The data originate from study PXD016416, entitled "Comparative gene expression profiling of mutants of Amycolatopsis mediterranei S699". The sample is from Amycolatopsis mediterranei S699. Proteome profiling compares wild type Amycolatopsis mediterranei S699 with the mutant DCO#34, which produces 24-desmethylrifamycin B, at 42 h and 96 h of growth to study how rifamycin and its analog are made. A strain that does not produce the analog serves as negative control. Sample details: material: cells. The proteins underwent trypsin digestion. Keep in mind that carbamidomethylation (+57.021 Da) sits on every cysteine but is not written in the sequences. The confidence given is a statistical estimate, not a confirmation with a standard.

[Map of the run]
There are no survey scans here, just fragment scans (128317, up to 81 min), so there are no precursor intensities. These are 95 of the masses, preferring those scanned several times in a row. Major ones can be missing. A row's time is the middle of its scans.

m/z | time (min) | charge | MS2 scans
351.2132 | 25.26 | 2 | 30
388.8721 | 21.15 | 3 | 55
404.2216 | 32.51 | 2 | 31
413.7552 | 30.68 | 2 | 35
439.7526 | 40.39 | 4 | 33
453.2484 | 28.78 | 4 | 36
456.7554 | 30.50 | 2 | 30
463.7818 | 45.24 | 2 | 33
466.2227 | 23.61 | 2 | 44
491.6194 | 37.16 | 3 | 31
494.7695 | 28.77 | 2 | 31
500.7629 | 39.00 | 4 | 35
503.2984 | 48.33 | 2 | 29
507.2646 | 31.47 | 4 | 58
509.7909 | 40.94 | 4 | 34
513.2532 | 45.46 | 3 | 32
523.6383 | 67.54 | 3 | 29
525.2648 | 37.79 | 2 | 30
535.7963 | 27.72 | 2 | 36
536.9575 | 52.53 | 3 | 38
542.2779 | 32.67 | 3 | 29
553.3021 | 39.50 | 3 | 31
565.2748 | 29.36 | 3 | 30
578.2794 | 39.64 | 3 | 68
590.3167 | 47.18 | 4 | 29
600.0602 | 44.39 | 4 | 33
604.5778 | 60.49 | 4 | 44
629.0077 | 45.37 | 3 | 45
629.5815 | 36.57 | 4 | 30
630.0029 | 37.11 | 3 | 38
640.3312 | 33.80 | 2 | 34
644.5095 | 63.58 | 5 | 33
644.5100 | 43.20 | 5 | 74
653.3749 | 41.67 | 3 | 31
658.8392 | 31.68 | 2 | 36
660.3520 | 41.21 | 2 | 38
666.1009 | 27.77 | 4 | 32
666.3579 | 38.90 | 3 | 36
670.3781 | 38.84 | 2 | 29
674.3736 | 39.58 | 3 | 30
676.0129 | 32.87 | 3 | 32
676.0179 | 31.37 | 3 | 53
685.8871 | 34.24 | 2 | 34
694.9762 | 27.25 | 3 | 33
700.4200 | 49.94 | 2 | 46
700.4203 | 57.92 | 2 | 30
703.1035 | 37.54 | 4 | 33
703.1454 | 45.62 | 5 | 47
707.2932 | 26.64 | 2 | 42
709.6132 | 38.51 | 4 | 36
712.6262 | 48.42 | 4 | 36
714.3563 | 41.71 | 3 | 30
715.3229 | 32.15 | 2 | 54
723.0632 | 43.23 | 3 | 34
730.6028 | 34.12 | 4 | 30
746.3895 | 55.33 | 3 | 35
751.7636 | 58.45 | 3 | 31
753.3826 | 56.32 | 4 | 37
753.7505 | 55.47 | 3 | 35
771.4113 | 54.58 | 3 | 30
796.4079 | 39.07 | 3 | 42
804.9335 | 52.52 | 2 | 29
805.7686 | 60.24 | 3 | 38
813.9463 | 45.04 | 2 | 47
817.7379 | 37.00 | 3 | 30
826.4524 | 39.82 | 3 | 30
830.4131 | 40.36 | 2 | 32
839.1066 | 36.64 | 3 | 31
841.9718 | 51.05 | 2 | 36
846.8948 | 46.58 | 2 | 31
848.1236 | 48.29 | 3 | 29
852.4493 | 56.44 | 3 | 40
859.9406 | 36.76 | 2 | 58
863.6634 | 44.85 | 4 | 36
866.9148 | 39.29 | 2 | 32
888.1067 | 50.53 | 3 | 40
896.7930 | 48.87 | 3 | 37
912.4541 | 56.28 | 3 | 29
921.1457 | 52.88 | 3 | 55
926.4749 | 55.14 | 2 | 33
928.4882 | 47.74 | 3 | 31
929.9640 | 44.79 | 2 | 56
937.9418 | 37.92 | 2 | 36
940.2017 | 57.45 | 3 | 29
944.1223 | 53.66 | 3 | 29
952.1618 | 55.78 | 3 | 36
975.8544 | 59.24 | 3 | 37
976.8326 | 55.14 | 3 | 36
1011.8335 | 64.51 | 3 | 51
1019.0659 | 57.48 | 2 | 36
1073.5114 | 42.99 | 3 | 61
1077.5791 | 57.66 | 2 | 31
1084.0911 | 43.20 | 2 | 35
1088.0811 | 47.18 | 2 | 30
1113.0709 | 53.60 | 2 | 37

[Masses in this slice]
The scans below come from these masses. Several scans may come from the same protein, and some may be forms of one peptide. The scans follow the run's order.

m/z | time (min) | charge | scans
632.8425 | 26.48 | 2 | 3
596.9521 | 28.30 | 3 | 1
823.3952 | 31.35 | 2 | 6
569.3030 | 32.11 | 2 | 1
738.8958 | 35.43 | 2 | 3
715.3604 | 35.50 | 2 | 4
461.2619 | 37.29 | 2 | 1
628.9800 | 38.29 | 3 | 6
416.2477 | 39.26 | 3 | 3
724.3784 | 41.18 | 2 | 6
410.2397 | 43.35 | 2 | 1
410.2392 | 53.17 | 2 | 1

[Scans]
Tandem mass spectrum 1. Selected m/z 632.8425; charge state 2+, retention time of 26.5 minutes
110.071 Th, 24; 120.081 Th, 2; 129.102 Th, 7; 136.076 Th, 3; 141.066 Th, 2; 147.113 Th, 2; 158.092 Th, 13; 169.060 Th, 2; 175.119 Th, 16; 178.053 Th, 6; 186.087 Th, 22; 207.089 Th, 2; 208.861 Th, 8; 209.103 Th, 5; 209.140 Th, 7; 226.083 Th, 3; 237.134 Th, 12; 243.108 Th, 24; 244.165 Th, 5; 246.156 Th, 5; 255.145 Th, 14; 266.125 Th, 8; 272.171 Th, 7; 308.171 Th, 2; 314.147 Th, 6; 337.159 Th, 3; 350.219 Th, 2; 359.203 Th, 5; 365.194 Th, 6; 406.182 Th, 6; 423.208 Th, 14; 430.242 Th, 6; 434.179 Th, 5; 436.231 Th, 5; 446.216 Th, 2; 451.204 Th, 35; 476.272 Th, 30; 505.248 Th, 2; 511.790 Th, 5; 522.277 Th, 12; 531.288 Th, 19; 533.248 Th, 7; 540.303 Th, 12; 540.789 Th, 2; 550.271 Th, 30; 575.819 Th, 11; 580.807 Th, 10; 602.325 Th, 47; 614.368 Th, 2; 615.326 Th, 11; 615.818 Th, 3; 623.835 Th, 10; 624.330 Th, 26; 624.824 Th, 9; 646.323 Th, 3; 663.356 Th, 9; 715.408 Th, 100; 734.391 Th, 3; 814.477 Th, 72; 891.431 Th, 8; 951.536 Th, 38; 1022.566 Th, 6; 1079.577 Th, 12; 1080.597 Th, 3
Peak identities: y1 +R (175.119); y2 +P (272.171); y3 +S (359.203); y4 +A (430.242); y5 +T (531.288); y6 +A (602.325); y7 +I (715.408); y8 +V (814.477); y9 +H (951.536); y9 2+ (476.272); y10 +A (1022.566); y10 2+ (511.790); y11 2+ +G (540.303); y12 2+ +A (575.819); b2 +NA (186.087); b3 +G (243.108); b4 +A (314.147); b5 +H (451.204); b6 +V (550.271); b7 +I (663.356); b8 +A (734.391); y2-NH3 (255.145); b2-NH3 (169.060); b3-NH3 (226.083); b5-NH3 (434.179); b6-NH3 (533.248); b7-NH3 (646.323); a2 (158.092); a5 (423.208); a6 (522.277); precursor-H2O 2+ (623.835); precursor-NH3 2+ (624.330); int AH (209.103); int HV-CO (209.140); int HV (237.134); int GAH (266.125); int AHV (308.171); int AGAH (337.159); int HVI (350.219); int GAHV (365.194); imm(H) (110.071)
Suggested sequence: NAGAHVIATASPR
Conf.: confident
Protein: NADPH:quinone reductase and related Zn-dependent oxidoreductase (RAM_18880, A0A9R0NX58)

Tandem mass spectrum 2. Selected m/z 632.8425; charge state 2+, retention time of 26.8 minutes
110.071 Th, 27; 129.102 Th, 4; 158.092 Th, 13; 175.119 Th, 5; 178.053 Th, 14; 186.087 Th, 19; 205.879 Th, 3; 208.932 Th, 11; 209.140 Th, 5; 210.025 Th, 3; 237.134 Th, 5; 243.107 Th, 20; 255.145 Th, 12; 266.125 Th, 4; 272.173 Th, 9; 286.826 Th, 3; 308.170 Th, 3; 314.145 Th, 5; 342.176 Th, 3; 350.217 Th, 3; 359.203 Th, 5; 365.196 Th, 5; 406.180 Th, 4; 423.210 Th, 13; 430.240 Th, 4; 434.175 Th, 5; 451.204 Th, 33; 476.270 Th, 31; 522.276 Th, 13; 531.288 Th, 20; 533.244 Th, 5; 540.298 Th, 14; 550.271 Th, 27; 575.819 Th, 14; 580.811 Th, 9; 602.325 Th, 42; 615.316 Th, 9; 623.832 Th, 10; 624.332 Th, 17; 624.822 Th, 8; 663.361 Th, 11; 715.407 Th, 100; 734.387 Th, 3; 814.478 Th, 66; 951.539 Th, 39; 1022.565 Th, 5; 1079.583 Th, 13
Same precursor as scan 1 and at about the same time. Shared peaks include that scan's y6, y7, y8, y9, y9 2+, y10, y11 2+ and y12 2+.
Peak identities: y1 +R (175.119); y2 +P (272.173); y3 +S (359.203); y4 +A (430.240); y5 +T (531.288); y6 +A (602.325); y7 +I (715.407); y8 +V (814.478); y9 +H (951.539); y9 2+ (476.270); y10 +A (1022.565); y11 2+ +G (540.298); y12 2+ +A (575.819); b2 +NA (186.087); b3 +G (243.107); b4 +A (314.145); b5 +H (451.204); b6 +V (550.271); b7 +I (663.361); b8 +A (734.387); y2-NH3 (255.145); y3-NH3 (342.176); b5-NH3 (434.175); b6-NH3 (533.244); a2 (158.092); a5 (423.210); a6 (522.276); precursor-H2O 2+ (623.832); precursor-NH3 2+ (624.332); int HV-CO (209.140); int HV (237.134); int GAH (266.125); int AHV (308.170); int HVI (350.217); imm(H) (110.071)
Suggested sequence: NAGAHVIATASPR
Conf.: confident
Protein: NADPH:quinone reductase and related Zn-dependent oxidoreductase (RAM_18880, A0A9R0NX58)

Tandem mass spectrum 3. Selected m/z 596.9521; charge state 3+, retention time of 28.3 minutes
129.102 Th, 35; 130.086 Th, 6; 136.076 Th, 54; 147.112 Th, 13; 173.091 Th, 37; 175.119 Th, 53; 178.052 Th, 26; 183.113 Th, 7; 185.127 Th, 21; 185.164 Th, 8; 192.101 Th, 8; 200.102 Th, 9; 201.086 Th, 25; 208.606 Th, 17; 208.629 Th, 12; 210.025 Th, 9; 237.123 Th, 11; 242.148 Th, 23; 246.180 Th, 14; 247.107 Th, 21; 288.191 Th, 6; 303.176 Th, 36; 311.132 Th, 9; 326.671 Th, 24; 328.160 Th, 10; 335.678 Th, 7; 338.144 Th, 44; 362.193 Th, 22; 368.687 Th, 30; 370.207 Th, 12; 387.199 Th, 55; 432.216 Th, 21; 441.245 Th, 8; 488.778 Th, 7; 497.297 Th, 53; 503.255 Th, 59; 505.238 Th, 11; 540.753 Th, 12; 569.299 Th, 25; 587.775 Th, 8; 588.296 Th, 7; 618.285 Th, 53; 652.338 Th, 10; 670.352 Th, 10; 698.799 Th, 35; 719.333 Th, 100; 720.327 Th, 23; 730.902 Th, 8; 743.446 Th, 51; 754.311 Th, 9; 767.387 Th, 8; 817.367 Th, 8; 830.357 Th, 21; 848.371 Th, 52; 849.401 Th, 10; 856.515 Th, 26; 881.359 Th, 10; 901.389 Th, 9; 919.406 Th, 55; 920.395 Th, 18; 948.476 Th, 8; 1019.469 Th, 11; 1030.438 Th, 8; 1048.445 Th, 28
Peak identities: y1 +R (175.119); y2 +Q (303.176); y3 +E (432.216); y4 +A (503.255); y5 +D (618.285); y6 +T (719.333); y7 +E (848.371); y8 +A (919.406); y9 +E (1048.445); b2 +LQ (242.148); b3 +Q (370.207); b4 +A (441.245); b5 +Q (569.299); b6 +T (670.352); y7-H2O (830.357); y8-H2O (901.389); y9-H2O (1030.438); b6-H2O (652.338); int TA (173.091); int QA (200.102); int AE (201.086); int QQA (328.160)
Suggested sequence: LQQAQTAEAETDAEQR
Conf.: confident
Protein: Methyltransferase type 11 domain-containing protein (RAM_00600, A0A9R0NQ81)

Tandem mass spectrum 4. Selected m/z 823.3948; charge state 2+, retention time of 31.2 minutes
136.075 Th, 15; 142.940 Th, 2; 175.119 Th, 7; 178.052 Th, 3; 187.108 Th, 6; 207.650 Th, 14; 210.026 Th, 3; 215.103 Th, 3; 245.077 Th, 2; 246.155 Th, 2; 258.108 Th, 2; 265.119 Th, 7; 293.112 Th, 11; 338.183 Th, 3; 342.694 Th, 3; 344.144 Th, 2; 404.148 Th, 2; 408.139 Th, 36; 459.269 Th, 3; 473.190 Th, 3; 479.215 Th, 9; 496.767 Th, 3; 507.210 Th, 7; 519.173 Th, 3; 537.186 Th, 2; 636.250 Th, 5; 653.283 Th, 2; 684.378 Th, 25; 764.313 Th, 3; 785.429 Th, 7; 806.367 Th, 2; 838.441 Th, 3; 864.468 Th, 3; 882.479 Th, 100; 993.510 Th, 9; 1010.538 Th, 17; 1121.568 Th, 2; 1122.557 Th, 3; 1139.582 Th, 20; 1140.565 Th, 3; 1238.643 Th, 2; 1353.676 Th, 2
Peak identities: y1 +R (175.119); y4 +GQV (459.269); y7 +PGA (684.378); y7 2+ (342.694); y8 +T (785.429); y9 +P (882.479); y10 +Q (1010.538); y11 +E (1139.582); y12 +V (1238.643); y13 +D (1353.676); b2 +YE (293.112); b3 +D (408.139); b4 +V (507.210); b5 +E (636.250); b6 +Q (764.313); y9-H2O (864.468); y10-NH3 (993.510); y10-H2O 2+ (496.767); y11-H2O (1121.568); y11-NH3 (1122.557); a2 (265.119); a4 (479.215); int DV-CO (187.108); int DV (215.103); int ED (245.077); int EQ (258.108); int EDV (344.144); int EDVE (473.190); imm(Y) (136.075)
Suggested sequence: YEDVEQPTPGAGQVR
Conf.: confident
Protein: NADPH:quinone reductase and related Zn-dependent oxidoreductase (RAM_18880, A0A9R0NX58)

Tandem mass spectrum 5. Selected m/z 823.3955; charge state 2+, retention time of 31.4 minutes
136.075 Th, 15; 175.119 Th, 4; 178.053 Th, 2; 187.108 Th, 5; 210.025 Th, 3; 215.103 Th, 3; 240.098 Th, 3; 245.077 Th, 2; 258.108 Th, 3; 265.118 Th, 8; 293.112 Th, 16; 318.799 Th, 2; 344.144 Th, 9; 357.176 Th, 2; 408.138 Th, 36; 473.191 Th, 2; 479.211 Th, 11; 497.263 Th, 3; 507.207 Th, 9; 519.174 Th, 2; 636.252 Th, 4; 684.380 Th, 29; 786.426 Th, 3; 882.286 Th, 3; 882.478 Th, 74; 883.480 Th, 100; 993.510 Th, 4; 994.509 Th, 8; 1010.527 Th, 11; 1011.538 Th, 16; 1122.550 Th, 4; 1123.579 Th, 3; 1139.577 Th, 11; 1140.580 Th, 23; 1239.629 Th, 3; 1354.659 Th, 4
The same precursor as scan 4 and at about the same time. The peaks in common include that scan's b3, b4, b5, y1, y7, y9, y10 and y11.
Peak identities: y1 +R (175.119); y7 (684.380); y9 +PT (882.478); y10 +Q (1010.527); y11 +E (1139.577); b2 +YE (293.112); b3 +D (408.138); b4 +V (507.207); b5 +E (636.252); y10-NH3 (993.510); y10-NH3 2+ (497.263); y11-NH3 (1122.550); a2 (265.118); a4 (479.211); int DV-CO (187.108); int DV (215.103); int EQ-H2O (240.098); int ED (245.077); int EQ (258.108); int EDV (344.144); int VEQ (357.176); imm(Y) (136.075)
Suggested sequence: YEDVEQPTPGAGQVR
Conf.: confident
Protein: NADPH:quinone reductase and related Zn-dependent oxidoreductase (RAM_18880, A0A9R0NX58)

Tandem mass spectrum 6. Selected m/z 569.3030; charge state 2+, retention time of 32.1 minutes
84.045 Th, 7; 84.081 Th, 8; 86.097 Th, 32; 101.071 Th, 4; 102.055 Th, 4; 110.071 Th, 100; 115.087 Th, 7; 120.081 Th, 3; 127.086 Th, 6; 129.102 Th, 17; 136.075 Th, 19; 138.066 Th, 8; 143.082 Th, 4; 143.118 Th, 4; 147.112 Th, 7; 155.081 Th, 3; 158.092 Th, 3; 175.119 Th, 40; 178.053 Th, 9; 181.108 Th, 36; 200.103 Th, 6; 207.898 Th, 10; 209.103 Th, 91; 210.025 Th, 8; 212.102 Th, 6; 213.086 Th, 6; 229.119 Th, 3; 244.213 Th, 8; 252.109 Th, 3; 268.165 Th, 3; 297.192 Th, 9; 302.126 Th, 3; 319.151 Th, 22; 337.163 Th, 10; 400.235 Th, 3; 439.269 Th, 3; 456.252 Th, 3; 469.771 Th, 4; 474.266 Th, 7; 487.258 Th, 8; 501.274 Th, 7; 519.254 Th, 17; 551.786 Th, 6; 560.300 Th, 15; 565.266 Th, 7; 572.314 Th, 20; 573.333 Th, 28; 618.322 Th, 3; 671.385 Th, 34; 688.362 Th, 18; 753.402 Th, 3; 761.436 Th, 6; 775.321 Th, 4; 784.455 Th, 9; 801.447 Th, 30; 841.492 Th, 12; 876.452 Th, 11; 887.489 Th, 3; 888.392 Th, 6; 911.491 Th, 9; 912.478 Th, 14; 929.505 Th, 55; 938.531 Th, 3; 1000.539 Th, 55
Peak identities: y1 +R (175.119); y4 +ALD (474.266); y5 +V (573.333); y6 +D (688.362); y7 +L (801.447); y8 +Q (929.505); y9 +A (1000.539); b2 +HA (209.103); b3 +Q (337.163); b5 +LD (565.266); y1-NH3 (158.092); y4-H2O (456.252); y8-H2O (911.491); y8-NH3 (912.478); b3-H2O (319.151); a2 (181.108); precursor-H2O 2+ (560.300); int AQ (200.103); int LD (229.119); imm(Q-NH3) (84.045); imm(L/I) (86.097); imm(Q) (101.071); imm(H) (110.071)
Suggested sequence: HAQLDVALDR
Conf.: confident
Protein: Methyltransferase type 11 domain-containing protein (RAM_00600, A0A9R0NQ81)

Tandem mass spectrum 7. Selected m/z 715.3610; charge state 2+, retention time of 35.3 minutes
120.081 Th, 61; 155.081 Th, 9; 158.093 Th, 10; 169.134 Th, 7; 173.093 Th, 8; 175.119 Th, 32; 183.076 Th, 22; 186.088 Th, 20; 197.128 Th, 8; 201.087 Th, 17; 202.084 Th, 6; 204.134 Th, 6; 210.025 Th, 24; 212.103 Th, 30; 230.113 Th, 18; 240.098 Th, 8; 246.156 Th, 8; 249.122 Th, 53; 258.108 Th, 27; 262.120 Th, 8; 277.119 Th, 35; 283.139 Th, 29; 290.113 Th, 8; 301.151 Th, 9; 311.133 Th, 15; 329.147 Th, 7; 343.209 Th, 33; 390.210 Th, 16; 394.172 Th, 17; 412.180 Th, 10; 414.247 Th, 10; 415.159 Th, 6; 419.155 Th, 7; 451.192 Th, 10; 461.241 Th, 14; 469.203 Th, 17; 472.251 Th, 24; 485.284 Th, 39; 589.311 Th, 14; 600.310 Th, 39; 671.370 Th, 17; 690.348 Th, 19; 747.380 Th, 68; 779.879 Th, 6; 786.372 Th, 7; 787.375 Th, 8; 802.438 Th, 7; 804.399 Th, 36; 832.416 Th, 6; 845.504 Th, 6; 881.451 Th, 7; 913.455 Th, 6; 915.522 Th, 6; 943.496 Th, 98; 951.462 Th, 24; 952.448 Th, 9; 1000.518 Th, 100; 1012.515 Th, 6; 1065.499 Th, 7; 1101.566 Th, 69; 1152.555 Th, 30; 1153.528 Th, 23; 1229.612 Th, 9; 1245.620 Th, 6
Peak identities: y1 +R (175.119); y2 +A (246.156); y3 +P (343.209); y4 +A (414.247); y5 +A (485.284); y6 +D (600.310); y7 +F (747.380); y9 +PV (943.496); y9 2+ (472.251); y10 +G (1000.518); y11 +T (1101.566); y13 +GA (1229.612); b2 +EA (201.087); b3 +G (258.108); b4 +A (329.147); y1-NH3 (158.093); b2-H2O (183.076); b3-H2O (240.098); b4-H2O (311.133); b5-H2O (412.180); b6-H2O (469.203); a2 (173.093); a3 (230.113); a4 (301.151); int GP (155.081); int PV-CO (169.134); int PV (197.128); imm(F) (120.081)
Suggested sequence: EAGATGPVFDAAPAR
Conf.: confident
Protein: Methyltransferase type 11 domain-containing protein (RAM_00600, A0A9R0NQ81)
Another precursor seems to contribute: FESNFNTQATNR, charge 2, m/z 714.83; its peaks: b2 (277.119); y3 (390.210); y6 (690.348); y7 (804.399); y8 (951.462); y9 (1065.499)

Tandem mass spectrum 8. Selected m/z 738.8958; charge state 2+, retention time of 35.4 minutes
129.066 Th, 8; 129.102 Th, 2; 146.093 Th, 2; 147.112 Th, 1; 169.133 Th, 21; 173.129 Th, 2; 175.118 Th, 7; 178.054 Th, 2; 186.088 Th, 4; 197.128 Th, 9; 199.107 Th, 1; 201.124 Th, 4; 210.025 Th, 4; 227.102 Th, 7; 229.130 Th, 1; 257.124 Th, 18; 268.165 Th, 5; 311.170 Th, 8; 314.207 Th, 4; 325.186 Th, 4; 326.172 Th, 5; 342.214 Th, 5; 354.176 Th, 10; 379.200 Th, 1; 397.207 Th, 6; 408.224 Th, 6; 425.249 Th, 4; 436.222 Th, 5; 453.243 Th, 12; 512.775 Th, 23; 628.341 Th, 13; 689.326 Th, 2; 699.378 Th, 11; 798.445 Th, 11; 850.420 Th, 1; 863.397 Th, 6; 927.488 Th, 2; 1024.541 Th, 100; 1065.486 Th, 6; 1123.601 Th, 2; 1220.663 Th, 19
Peak identities: y1 +R (175.118); y6 (628.341); y7 +A (699.378); y8 +V (798.445); y9 +E (927.488); y10 +P (1024.541); y10 2+ (512.775); y11 +V (1123.601); y12 +P (1220.663); b2 +AG (129.066); b3 +Q (257.124); b4 +P (354.176); b5 +V (453.243); b5-NH3 (436.222); a3 (229.130); a5 (425.249); int PV-CO (169.133); int GQ (186.088); int PV (197.128); int PE-CO (199.107); int PE (227.102); int VAP (268.165); int QPV (325.186); int VPE (326.172); int PEVA (397.207)
Suggested sequence: AGQPVPEVAPAVADR
Conf.: confident
Protein: Methyltransferase type 11 domain-containing protein (RAM_00600, A0A9R0NQ81)

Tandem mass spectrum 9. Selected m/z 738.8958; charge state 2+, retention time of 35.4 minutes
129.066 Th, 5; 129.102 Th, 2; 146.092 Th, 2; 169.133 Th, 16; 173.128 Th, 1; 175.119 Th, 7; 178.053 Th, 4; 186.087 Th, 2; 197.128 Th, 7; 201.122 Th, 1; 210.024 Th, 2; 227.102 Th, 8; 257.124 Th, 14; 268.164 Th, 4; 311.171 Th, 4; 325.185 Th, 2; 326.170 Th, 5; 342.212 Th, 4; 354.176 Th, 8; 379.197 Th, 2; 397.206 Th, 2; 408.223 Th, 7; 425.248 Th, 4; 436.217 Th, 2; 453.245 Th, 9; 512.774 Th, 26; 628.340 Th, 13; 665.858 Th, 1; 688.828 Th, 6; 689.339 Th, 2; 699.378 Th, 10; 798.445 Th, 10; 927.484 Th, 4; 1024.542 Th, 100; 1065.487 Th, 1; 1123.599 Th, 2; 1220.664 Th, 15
The same precursor as scan 8 and at about the same time. Recurring here: scan 8's y6, y7, y8, y9, y10, y10 2+, y11 and y12.
Peak identities: y1 +R (175.119); y6 (628.340); y7 +A (699.378); y8 +V (798.445); y9 +E (927.484); y10 +P (1024.542); y10 2+ (512.774); y11 +V (1123.599); y12 +P (1220.664); b2 +AG (129.066); b3 +Q (257.124); b4 +P (354.176); b5 +V (453.245); y13-H2O 2+ (665.858); b5-NH3 (436.217); a5 (425.248); int PV-CO (169.133); int GQ (186.087); int PV (197.128); int PE (227.102); int VAP (268.164); int QPV (325.185); int VPE (326.170); int PEVA (397.206)
Suggested sequence: AGQPVPEVAPAVADR
Conf.: confident
Protein: Methyltransferase type 11 domain-containing protein (RAM_00600, A0A9R0NQ81)

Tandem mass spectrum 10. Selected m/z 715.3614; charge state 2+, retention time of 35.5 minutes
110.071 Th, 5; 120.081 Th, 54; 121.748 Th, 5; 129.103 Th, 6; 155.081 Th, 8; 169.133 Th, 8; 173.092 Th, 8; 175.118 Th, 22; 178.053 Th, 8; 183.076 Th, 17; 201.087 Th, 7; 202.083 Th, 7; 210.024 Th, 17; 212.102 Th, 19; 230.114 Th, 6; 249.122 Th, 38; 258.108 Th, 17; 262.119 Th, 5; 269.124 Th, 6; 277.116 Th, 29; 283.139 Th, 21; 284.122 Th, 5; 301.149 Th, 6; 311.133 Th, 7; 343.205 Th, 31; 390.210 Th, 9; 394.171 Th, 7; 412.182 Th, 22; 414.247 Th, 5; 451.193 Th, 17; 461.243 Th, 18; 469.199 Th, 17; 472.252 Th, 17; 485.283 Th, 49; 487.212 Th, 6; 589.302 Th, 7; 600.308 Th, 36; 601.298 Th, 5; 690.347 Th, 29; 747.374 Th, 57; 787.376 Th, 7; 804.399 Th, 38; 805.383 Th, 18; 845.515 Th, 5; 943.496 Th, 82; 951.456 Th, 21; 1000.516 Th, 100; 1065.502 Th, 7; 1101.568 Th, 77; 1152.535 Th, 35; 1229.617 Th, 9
The same precursor as scan 7 and at about the same time. Recurring here: that scan's y5, y6, y7, y9, y9 2+, y10, y11 and y13.
Peak identities: y1 +R (175.118); y3 +PA (343.205); y4 +A (414.247); y5 +A (485.283); y6 +D (600.308); y7 +F (747.374); y9 +PV (943.496); y9 2+ (472.252); y10 +G (1000.516); y11 +T (1101.568); y13 +GA (1229.617); b2 +EA (201.087); b3 +G (258.108); b6 +ATG (487.212); b2-H2O (183.076); b4-H2O (311.133); b5-H2O (412.182); b6-H2O (469.199); a2 (173.092); a3 (230.114); int GP (155.081); int AGAT (301.149); int PVFDAA (601.298); imm(F) (120.081)
Suggested sequence: EAGATGPVFDAAPAR
Conf.: probable
Protein: Methyltransferase type 11 domain-containing protein (RAM_00600, A0A9R0NQ81)
Another precursor seems to contribute: FESNFNTQATNR, charge 2, m/z 714.83; its peaks: b2 (277.116); y3 (390.210); y4 (461.243); y5 (589.302); y6 (690.347); y8 (951.456); y9 (1065.502); y10 (1152.535)

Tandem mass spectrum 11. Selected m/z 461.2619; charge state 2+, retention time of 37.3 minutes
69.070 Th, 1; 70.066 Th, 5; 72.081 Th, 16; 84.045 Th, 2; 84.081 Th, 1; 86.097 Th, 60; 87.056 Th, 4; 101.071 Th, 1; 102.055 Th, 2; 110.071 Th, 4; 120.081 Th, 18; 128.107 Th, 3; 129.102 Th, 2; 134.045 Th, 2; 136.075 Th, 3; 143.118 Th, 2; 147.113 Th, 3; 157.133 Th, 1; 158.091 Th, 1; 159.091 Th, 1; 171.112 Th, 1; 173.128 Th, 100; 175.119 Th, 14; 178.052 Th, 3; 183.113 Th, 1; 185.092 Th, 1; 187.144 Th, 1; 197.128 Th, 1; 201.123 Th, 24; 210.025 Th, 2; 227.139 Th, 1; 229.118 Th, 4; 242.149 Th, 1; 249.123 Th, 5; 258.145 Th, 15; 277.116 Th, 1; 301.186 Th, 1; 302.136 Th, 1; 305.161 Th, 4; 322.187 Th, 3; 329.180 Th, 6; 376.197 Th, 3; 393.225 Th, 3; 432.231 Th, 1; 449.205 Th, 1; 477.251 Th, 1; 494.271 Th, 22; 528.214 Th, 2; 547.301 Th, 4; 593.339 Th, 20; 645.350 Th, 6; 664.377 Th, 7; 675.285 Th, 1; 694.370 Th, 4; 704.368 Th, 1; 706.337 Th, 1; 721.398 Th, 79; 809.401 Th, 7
Peak identities: y1 +R (175.119); y2 +F (322.187); y3 +A (393.225); y4 +T (494.271); y5 +V (593.339); y6 +A (664.377); y7 +G (721.398); b2 +SL (201.123); b3 +G (258.145); b4 +A (329.180); y1-NH3 (158.091); y2-NH3 (305.161); y3-NH3 (376.197); y7-NH3 (704.368); b2-H2O (183.113); a2 (173.128); a4 (301.186); int LG-CO (143.118); int LG (171.112); int LGA (242.149); imm(V) (72.081); imm(L/I) (86.097); imm(F) (120.081)
Suggested sequence: SLGAVTAFR
Conf.: confident
Protein: Methyltransferase type 11 domain-containing protein (RAM_00600, A0A9R0NQ81)

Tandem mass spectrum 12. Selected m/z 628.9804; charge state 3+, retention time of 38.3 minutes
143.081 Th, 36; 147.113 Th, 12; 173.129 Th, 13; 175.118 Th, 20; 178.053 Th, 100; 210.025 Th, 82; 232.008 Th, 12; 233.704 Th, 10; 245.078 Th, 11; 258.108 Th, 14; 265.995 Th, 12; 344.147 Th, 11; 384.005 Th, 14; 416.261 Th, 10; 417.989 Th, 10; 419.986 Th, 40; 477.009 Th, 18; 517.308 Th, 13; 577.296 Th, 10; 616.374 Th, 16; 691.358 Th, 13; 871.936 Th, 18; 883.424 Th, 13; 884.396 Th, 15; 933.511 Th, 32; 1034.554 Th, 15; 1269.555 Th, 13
Peak identities: y1 +R (175.118); y4 +AAV (416.261); y5 +T (517.308); y6 +V (616.374); y10 (1034.554); y16 2+ (871.936); b2 +AA (143.081); b3 +D (258.108); b12 (1269.555); y11-H2O 2+ (577.296); y13-H2O 2+ (691.358)
Suggested sequence: AADEVIDHTTTDVTAAVR
Conf.: probable
Protein: NADPH:quinone reductase and related Zn-dependent oxidoreductase (RAM_18880, A0A9R0NX58)

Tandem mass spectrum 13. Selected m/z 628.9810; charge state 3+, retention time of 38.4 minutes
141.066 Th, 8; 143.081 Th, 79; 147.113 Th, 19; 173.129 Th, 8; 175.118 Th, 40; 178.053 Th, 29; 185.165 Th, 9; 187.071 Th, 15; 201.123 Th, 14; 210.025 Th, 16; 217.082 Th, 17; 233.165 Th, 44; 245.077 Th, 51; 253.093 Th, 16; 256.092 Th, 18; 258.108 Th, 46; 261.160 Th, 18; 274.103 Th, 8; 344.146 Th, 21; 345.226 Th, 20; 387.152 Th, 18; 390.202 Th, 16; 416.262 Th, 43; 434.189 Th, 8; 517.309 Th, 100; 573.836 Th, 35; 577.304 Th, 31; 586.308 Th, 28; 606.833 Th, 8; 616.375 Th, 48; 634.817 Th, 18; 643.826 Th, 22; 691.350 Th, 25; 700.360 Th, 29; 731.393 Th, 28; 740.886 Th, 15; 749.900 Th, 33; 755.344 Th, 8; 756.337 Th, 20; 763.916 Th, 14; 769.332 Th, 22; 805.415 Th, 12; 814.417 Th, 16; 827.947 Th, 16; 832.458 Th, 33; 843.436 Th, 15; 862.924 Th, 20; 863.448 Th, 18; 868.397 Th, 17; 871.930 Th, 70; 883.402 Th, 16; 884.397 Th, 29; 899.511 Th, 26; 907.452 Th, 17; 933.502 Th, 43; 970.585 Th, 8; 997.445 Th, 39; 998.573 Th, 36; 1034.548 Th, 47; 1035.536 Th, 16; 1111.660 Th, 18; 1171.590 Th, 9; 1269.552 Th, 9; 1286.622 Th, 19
Same precursor as scan 12 and at about the same time. The peaks in common include that scan's b3, b12, y1, y4, y5, y6, y10 and y16 2+.
Peak identities: y1 +R (175.118); y3 +AV (345.226); y4 +A (416.262); y5 +T (517.309); y6 +V (616.375); y7 +D (731.393); y8 +T (832.458); y9 +T (933.502); y10 +T (1034.548); y11 +H (1171.590); y11 2+ (586.308); y12 +D (1286.622); y12 2+ (643.826); y13 2+ +I (700.360); y14 2+ +V (749.900); y15 2+ +E (814.417); y16 2+ +D (871.930); y17 2+ +A (907.452); b2 +AA (143.081); b3 +D (258.108); b4 +E (387.152); b12 (1269.552); y11-H2O 2+ (577.304); y12-H2O 2+ (634.817); y13-H2O 2+ (691.350); y14-H2O 2+ (740.886); y15-H2O 2+ (805.415); y16-H2O 2+ (862.924); int VT-CO (173.129); int AD (187.071); int VT (201.123); int TD (217.082); int DE (245.077); int DH (253.093); int DEV (344.146)
Suggested sequence: AADEVIDHTTTDVTAAVR
Conf.: confident
Protein: NADPH:quinone reductase and related Zn-dependent oxidoreductase (RAM_18880, A0A9R0NX58)

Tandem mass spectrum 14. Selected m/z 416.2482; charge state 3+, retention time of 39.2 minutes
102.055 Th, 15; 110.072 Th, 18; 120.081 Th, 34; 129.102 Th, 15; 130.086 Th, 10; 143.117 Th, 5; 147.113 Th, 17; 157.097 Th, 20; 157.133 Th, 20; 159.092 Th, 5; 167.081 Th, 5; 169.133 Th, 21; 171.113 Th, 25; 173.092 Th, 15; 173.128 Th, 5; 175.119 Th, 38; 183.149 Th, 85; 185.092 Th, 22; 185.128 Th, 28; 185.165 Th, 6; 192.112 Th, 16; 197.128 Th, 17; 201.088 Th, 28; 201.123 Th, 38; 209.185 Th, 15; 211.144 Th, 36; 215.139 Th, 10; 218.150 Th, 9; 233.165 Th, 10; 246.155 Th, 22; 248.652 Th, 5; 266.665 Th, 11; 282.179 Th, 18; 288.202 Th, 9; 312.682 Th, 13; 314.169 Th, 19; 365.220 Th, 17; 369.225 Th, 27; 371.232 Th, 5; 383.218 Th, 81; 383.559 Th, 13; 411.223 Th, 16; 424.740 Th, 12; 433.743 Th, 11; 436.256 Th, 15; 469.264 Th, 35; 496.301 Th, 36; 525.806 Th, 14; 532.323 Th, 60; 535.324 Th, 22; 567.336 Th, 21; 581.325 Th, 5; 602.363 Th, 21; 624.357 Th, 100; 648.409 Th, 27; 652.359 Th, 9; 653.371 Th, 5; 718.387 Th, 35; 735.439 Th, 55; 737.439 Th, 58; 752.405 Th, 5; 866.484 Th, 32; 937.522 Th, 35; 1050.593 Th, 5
Peak identities: y1 +R (175.119); y2 +A (246.155); y3 +H (383.218); y3 2+ (192.112); y4 +L (496.301); y4 2+ (248.652); y5 +A (567.336); y6 +G (624.357); y6 2+ (312.682); y7 +L (737.439); y7 2+ (369.225); y8 +E (866.484); y8 2+ (433.743); y9 +A (937.522); y9 2+ (469.264); y10 +L (1050.593); y10 2+ (525.806); b2 +VP (197.128); y8-H2O 2+ (424.740); a2 (169.133); int LG-CO (143.117); int LA-CO (157.133); int LG (171.113); int AE-CO (173.092); int PL-CO (183.149); int LA (185.128); int AE (201.088); int PL (211.144); int PLA (282.179); int LAE (314.169); int PLAE (411.223); int PLAELG (581.325); imm(E) (102.055); imm(H) (110.072)
Suggested sequence: VPLAELGALHAR
Conf.: confident
Protein: NADPH:quinone reductase and related Zn-dependent oxidoreductase (RAM_18880, A0A9R0NX58)

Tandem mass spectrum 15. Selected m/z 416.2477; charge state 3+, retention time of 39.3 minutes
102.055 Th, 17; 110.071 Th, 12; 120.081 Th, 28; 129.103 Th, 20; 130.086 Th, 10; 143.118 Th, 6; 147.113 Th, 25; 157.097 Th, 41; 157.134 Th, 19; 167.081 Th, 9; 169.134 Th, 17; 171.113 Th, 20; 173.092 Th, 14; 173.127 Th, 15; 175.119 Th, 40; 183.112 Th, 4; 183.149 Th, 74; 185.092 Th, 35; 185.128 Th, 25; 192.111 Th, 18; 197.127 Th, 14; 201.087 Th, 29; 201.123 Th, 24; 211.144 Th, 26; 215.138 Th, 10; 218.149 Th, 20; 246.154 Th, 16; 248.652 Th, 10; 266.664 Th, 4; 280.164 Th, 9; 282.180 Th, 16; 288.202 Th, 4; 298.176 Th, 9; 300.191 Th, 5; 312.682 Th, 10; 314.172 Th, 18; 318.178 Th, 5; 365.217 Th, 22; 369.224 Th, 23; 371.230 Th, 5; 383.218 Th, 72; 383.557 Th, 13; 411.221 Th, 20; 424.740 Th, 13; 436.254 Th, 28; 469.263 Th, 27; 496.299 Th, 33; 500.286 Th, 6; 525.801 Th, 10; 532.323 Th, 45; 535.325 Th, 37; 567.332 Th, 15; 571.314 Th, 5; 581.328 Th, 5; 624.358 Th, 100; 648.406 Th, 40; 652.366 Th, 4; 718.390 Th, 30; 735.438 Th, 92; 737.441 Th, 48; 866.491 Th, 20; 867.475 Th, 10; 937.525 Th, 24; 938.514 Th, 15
Same precursor as scan 14 and at about the same time. Recurring here: scan 14's y6, y6 2+, y7, y7 2+, y8, y9, y9 2+ and y10 2+.
Peak identities: y1 +R (175.119); y2 +A (246.154); y3 +H (383.218); y3 2+ (192.111); y4 +L (496.299); y4 2+ (248.652); y5 +A (567.332); y6 +G (624.358); y6 2+ (312.682); y7 +L (737.441); y7 2+ (369.224); y8 +E (866.491); y9 +A (937.525); y9 2+ (469.263); y10 2+ +L (525.801); b2 +VP (197.127); y8-H2O 2+ (424.740); a2 (169.134); int PLA (282.180); int LAE (314.172); int PLAE (411.221); int PLAELG (581.328); imm(E) (102.055); imm(H) (110.071)
Suggested sequence: VPLAELGALHAR
Conf.: confident
Protein: NADPH:quinone reductase and related Zn-dependent oxidoreductase (RAM_18880, A0A9R0NX58)

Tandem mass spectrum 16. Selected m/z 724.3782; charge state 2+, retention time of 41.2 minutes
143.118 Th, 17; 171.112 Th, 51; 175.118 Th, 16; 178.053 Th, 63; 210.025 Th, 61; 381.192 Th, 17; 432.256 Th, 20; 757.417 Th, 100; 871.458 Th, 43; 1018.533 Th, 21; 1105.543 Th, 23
Peak identities: y1 +R (175.118); y4 +ASV (432.256); y7 +PID (757.417); y8 +N (871.458); y9 +F (1018.533); y10 +S (1105.543); b2 +VA (171.112); a2 (143.118)
Suggested sequence: VAATSFNPIDASVR
Conf.: confident
Protein: NADPH:quinone reductase and related Zn-dependent oxidoreductase (RAM_18880, A0A9R0NX58)

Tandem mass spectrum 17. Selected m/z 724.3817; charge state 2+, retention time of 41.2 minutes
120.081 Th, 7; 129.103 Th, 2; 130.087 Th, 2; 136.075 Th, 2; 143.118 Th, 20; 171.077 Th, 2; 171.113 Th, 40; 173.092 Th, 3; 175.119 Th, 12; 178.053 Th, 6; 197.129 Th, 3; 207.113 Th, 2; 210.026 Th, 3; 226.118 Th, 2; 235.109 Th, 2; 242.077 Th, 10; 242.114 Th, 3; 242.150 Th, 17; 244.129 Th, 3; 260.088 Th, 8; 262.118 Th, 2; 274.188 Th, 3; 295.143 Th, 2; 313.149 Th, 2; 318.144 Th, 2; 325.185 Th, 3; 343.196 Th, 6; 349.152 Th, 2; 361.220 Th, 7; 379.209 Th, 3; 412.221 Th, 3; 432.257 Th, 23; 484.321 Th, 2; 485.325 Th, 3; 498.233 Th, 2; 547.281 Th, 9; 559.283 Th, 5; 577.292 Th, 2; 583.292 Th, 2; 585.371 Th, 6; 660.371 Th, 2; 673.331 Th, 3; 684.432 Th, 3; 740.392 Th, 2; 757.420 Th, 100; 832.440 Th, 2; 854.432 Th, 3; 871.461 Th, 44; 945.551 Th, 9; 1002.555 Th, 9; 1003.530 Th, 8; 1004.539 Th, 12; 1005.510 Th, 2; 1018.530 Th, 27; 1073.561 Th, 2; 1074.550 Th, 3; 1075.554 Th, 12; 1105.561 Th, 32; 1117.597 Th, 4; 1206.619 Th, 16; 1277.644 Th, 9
Same precursor as scan 16 and at about the same time. Recurring here: scan 16's b2, y1, y4, y7, y8, y9 and y10.
Peak identities: y1 +R (175.119); y2 +V (274.188); y3 +S (361.220); y4 +A (432.257); y5 +D (547.281); y6 +I (660.371); y7 +P (757.420); y7 2+ (379.209); y8 +N (871.461); y9 +F (1018.530); y10 +S (1105.561); y11 +T (1206.619); y12 +A (1277.644); b2 +VA (171.113); b3 +A (242.150); b4 +T (343.196); b6 +SF (577.292); y7-NH3 (740.392); y8-NH3 (854.432); b4-H2O (325.185); b5-H2O (412.221); b6-H2O (559.283); b7-H2O (673.331); a2 (143.118); int AT (173.092); int SF-CO (207.113); int AAT-H2O (226.118); int SF (235.109); int AAT (244.129); int FN (262.118); int SFN (349.152); imm(F) (120.081)
Suggested sequence: VAATSFNPIDASVR
Conf.: confident
Protein: NADPH:quinone reductase and related Zn-dependent oxidoreductase (RAM_18880, A0A9R0NX58)

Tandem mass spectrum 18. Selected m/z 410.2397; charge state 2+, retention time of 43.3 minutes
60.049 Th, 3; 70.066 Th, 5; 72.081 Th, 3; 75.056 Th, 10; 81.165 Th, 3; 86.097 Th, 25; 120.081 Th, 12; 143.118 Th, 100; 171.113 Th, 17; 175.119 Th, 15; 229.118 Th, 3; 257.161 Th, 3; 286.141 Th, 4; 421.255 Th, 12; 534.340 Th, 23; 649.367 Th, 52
Peak identities: y1 +R (175.119); y3 +FV (421.255); y4 +L (534.340); y5 +D (649.367); b2 +GI (171.113); b3 +D (286.141); y2-NH3 (257.161); a2 (143.118); int ID (229.118); imm(V) (72.081); imm(L/I) (86.097); imm(F) (120.081)
Suggested sequence: GIDLFVR
Conf.: confident
Protein: NADPH:quinone reductase and related Zn-dependent oxidoreductase (RAM_18880, A0A9R0NX58)

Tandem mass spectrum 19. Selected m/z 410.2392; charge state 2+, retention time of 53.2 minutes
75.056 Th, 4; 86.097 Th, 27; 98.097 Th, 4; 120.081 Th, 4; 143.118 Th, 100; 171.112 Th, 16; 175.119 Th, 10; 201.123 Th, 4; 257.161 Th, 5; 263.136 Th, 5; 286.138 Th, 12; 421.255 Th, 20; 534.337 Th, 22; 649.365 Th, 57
Same precursor as scan 18, but 10 min later. Shared peaks include scan 18's b2, b3, y1, y3, y4 and y5.
Peak identities: y1 +R (175.119); y3 +FV (421.255); y4 +L (534.337); y5 +D (649.365); b2 +GI (171.112); b3 +D (286.138); y2-NH3 (257.161); a2 (143.118); imm(L/I) (86.097); imm(F) (120.081)
Suggested sequence: GIDLFVR
Conf.: confident
Protein: NADPH:quinone reductase and related Zn-dependent oxidoreductase (RAM_18880, A0A9R0NX58)

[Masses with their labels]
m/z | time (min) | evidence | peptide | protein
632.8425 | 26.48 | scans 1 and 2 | NAGAHVIATASPR | NADPH:quinone reductase and related Zn-dependent oxidoreductase (A0A9R0NX58)
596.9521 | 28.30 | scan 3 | LQQAQTAEAETDAEQR | Methyltransferase type 11 domain-containing protein (A0A9R0NQ81)
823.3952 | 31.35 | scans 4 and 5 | YEDVEQPTPGAGQVR | NADPH:quinone reductase and related Zn-dependent oxidoreductase (A0A9R0NX58)
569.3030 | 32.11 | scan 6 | HAQLDVALDR | Methyltransferase type 11 domain-containing protein (A0A9R0NQ81)
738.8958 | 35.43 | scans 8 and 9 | AGQPVPEVAPAVADR | Methyltransferase type 11 domain-containing protein (A0A9R0NQ81)
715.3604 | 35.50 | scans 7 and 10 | EAGATGPVFDAAPAR | Methyltransferase type 11 domain-containing protein (A0A9R0NQ81)
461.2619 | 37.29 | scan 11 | SLGAVTAFR | Methyltransferase type 11 domain-containing protein (A0A9R0NQ81)
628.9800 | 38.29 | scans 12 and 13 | AADEVIDHTTTDVTAAVR | NADPH:quinone reductase and related Zn-dependent oxidoreductase (A0A9R0NX58)
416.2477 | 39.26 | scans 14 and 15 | VPLAELGALHAR | NADPH:quinone reductase and related Zn-dependent oxidoreductase (A0A9R0NX58)
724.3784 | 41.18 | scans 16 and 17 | VAATSFNPIDASVR | NADPH:quinone reductase and related Zn-dependent oxidoreductase (A0A9R0NX58)
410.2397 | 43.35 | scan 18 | GIDLFVR | NADPH:quinone reductase and related Zn-dependent oxidoreductase (A0A9R0NX58)
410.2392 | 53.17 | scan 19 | GIDLFVR | NADPH:quinone reductase and related Zn-dependent oxidoreductase (A0A9R0NX58)

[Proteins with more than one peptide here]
- Scans 1, 2, 4, 5, 12, 13, 14, 15, 16, 17, 18 and 19: 6 peptides of NADPH:quinone reductase and related Zn-dependent oxidoreductase (RAM_18880, A0A9R0NX58). These scans cover residues 14-28, 31-44, 164-176, 183-200, 249-255 and 281-292 of its 309 residues.
- Scans 3, 6, 7, 8, 9, 10 and 11: 5 peptides of Methyltransferase type 11 domain-containing protein (RAM_00600, A0A9R0NQ81). These scans cover residues 117-132, 154-163, 166-180, 215-229 and 279-287 of its 372 residues.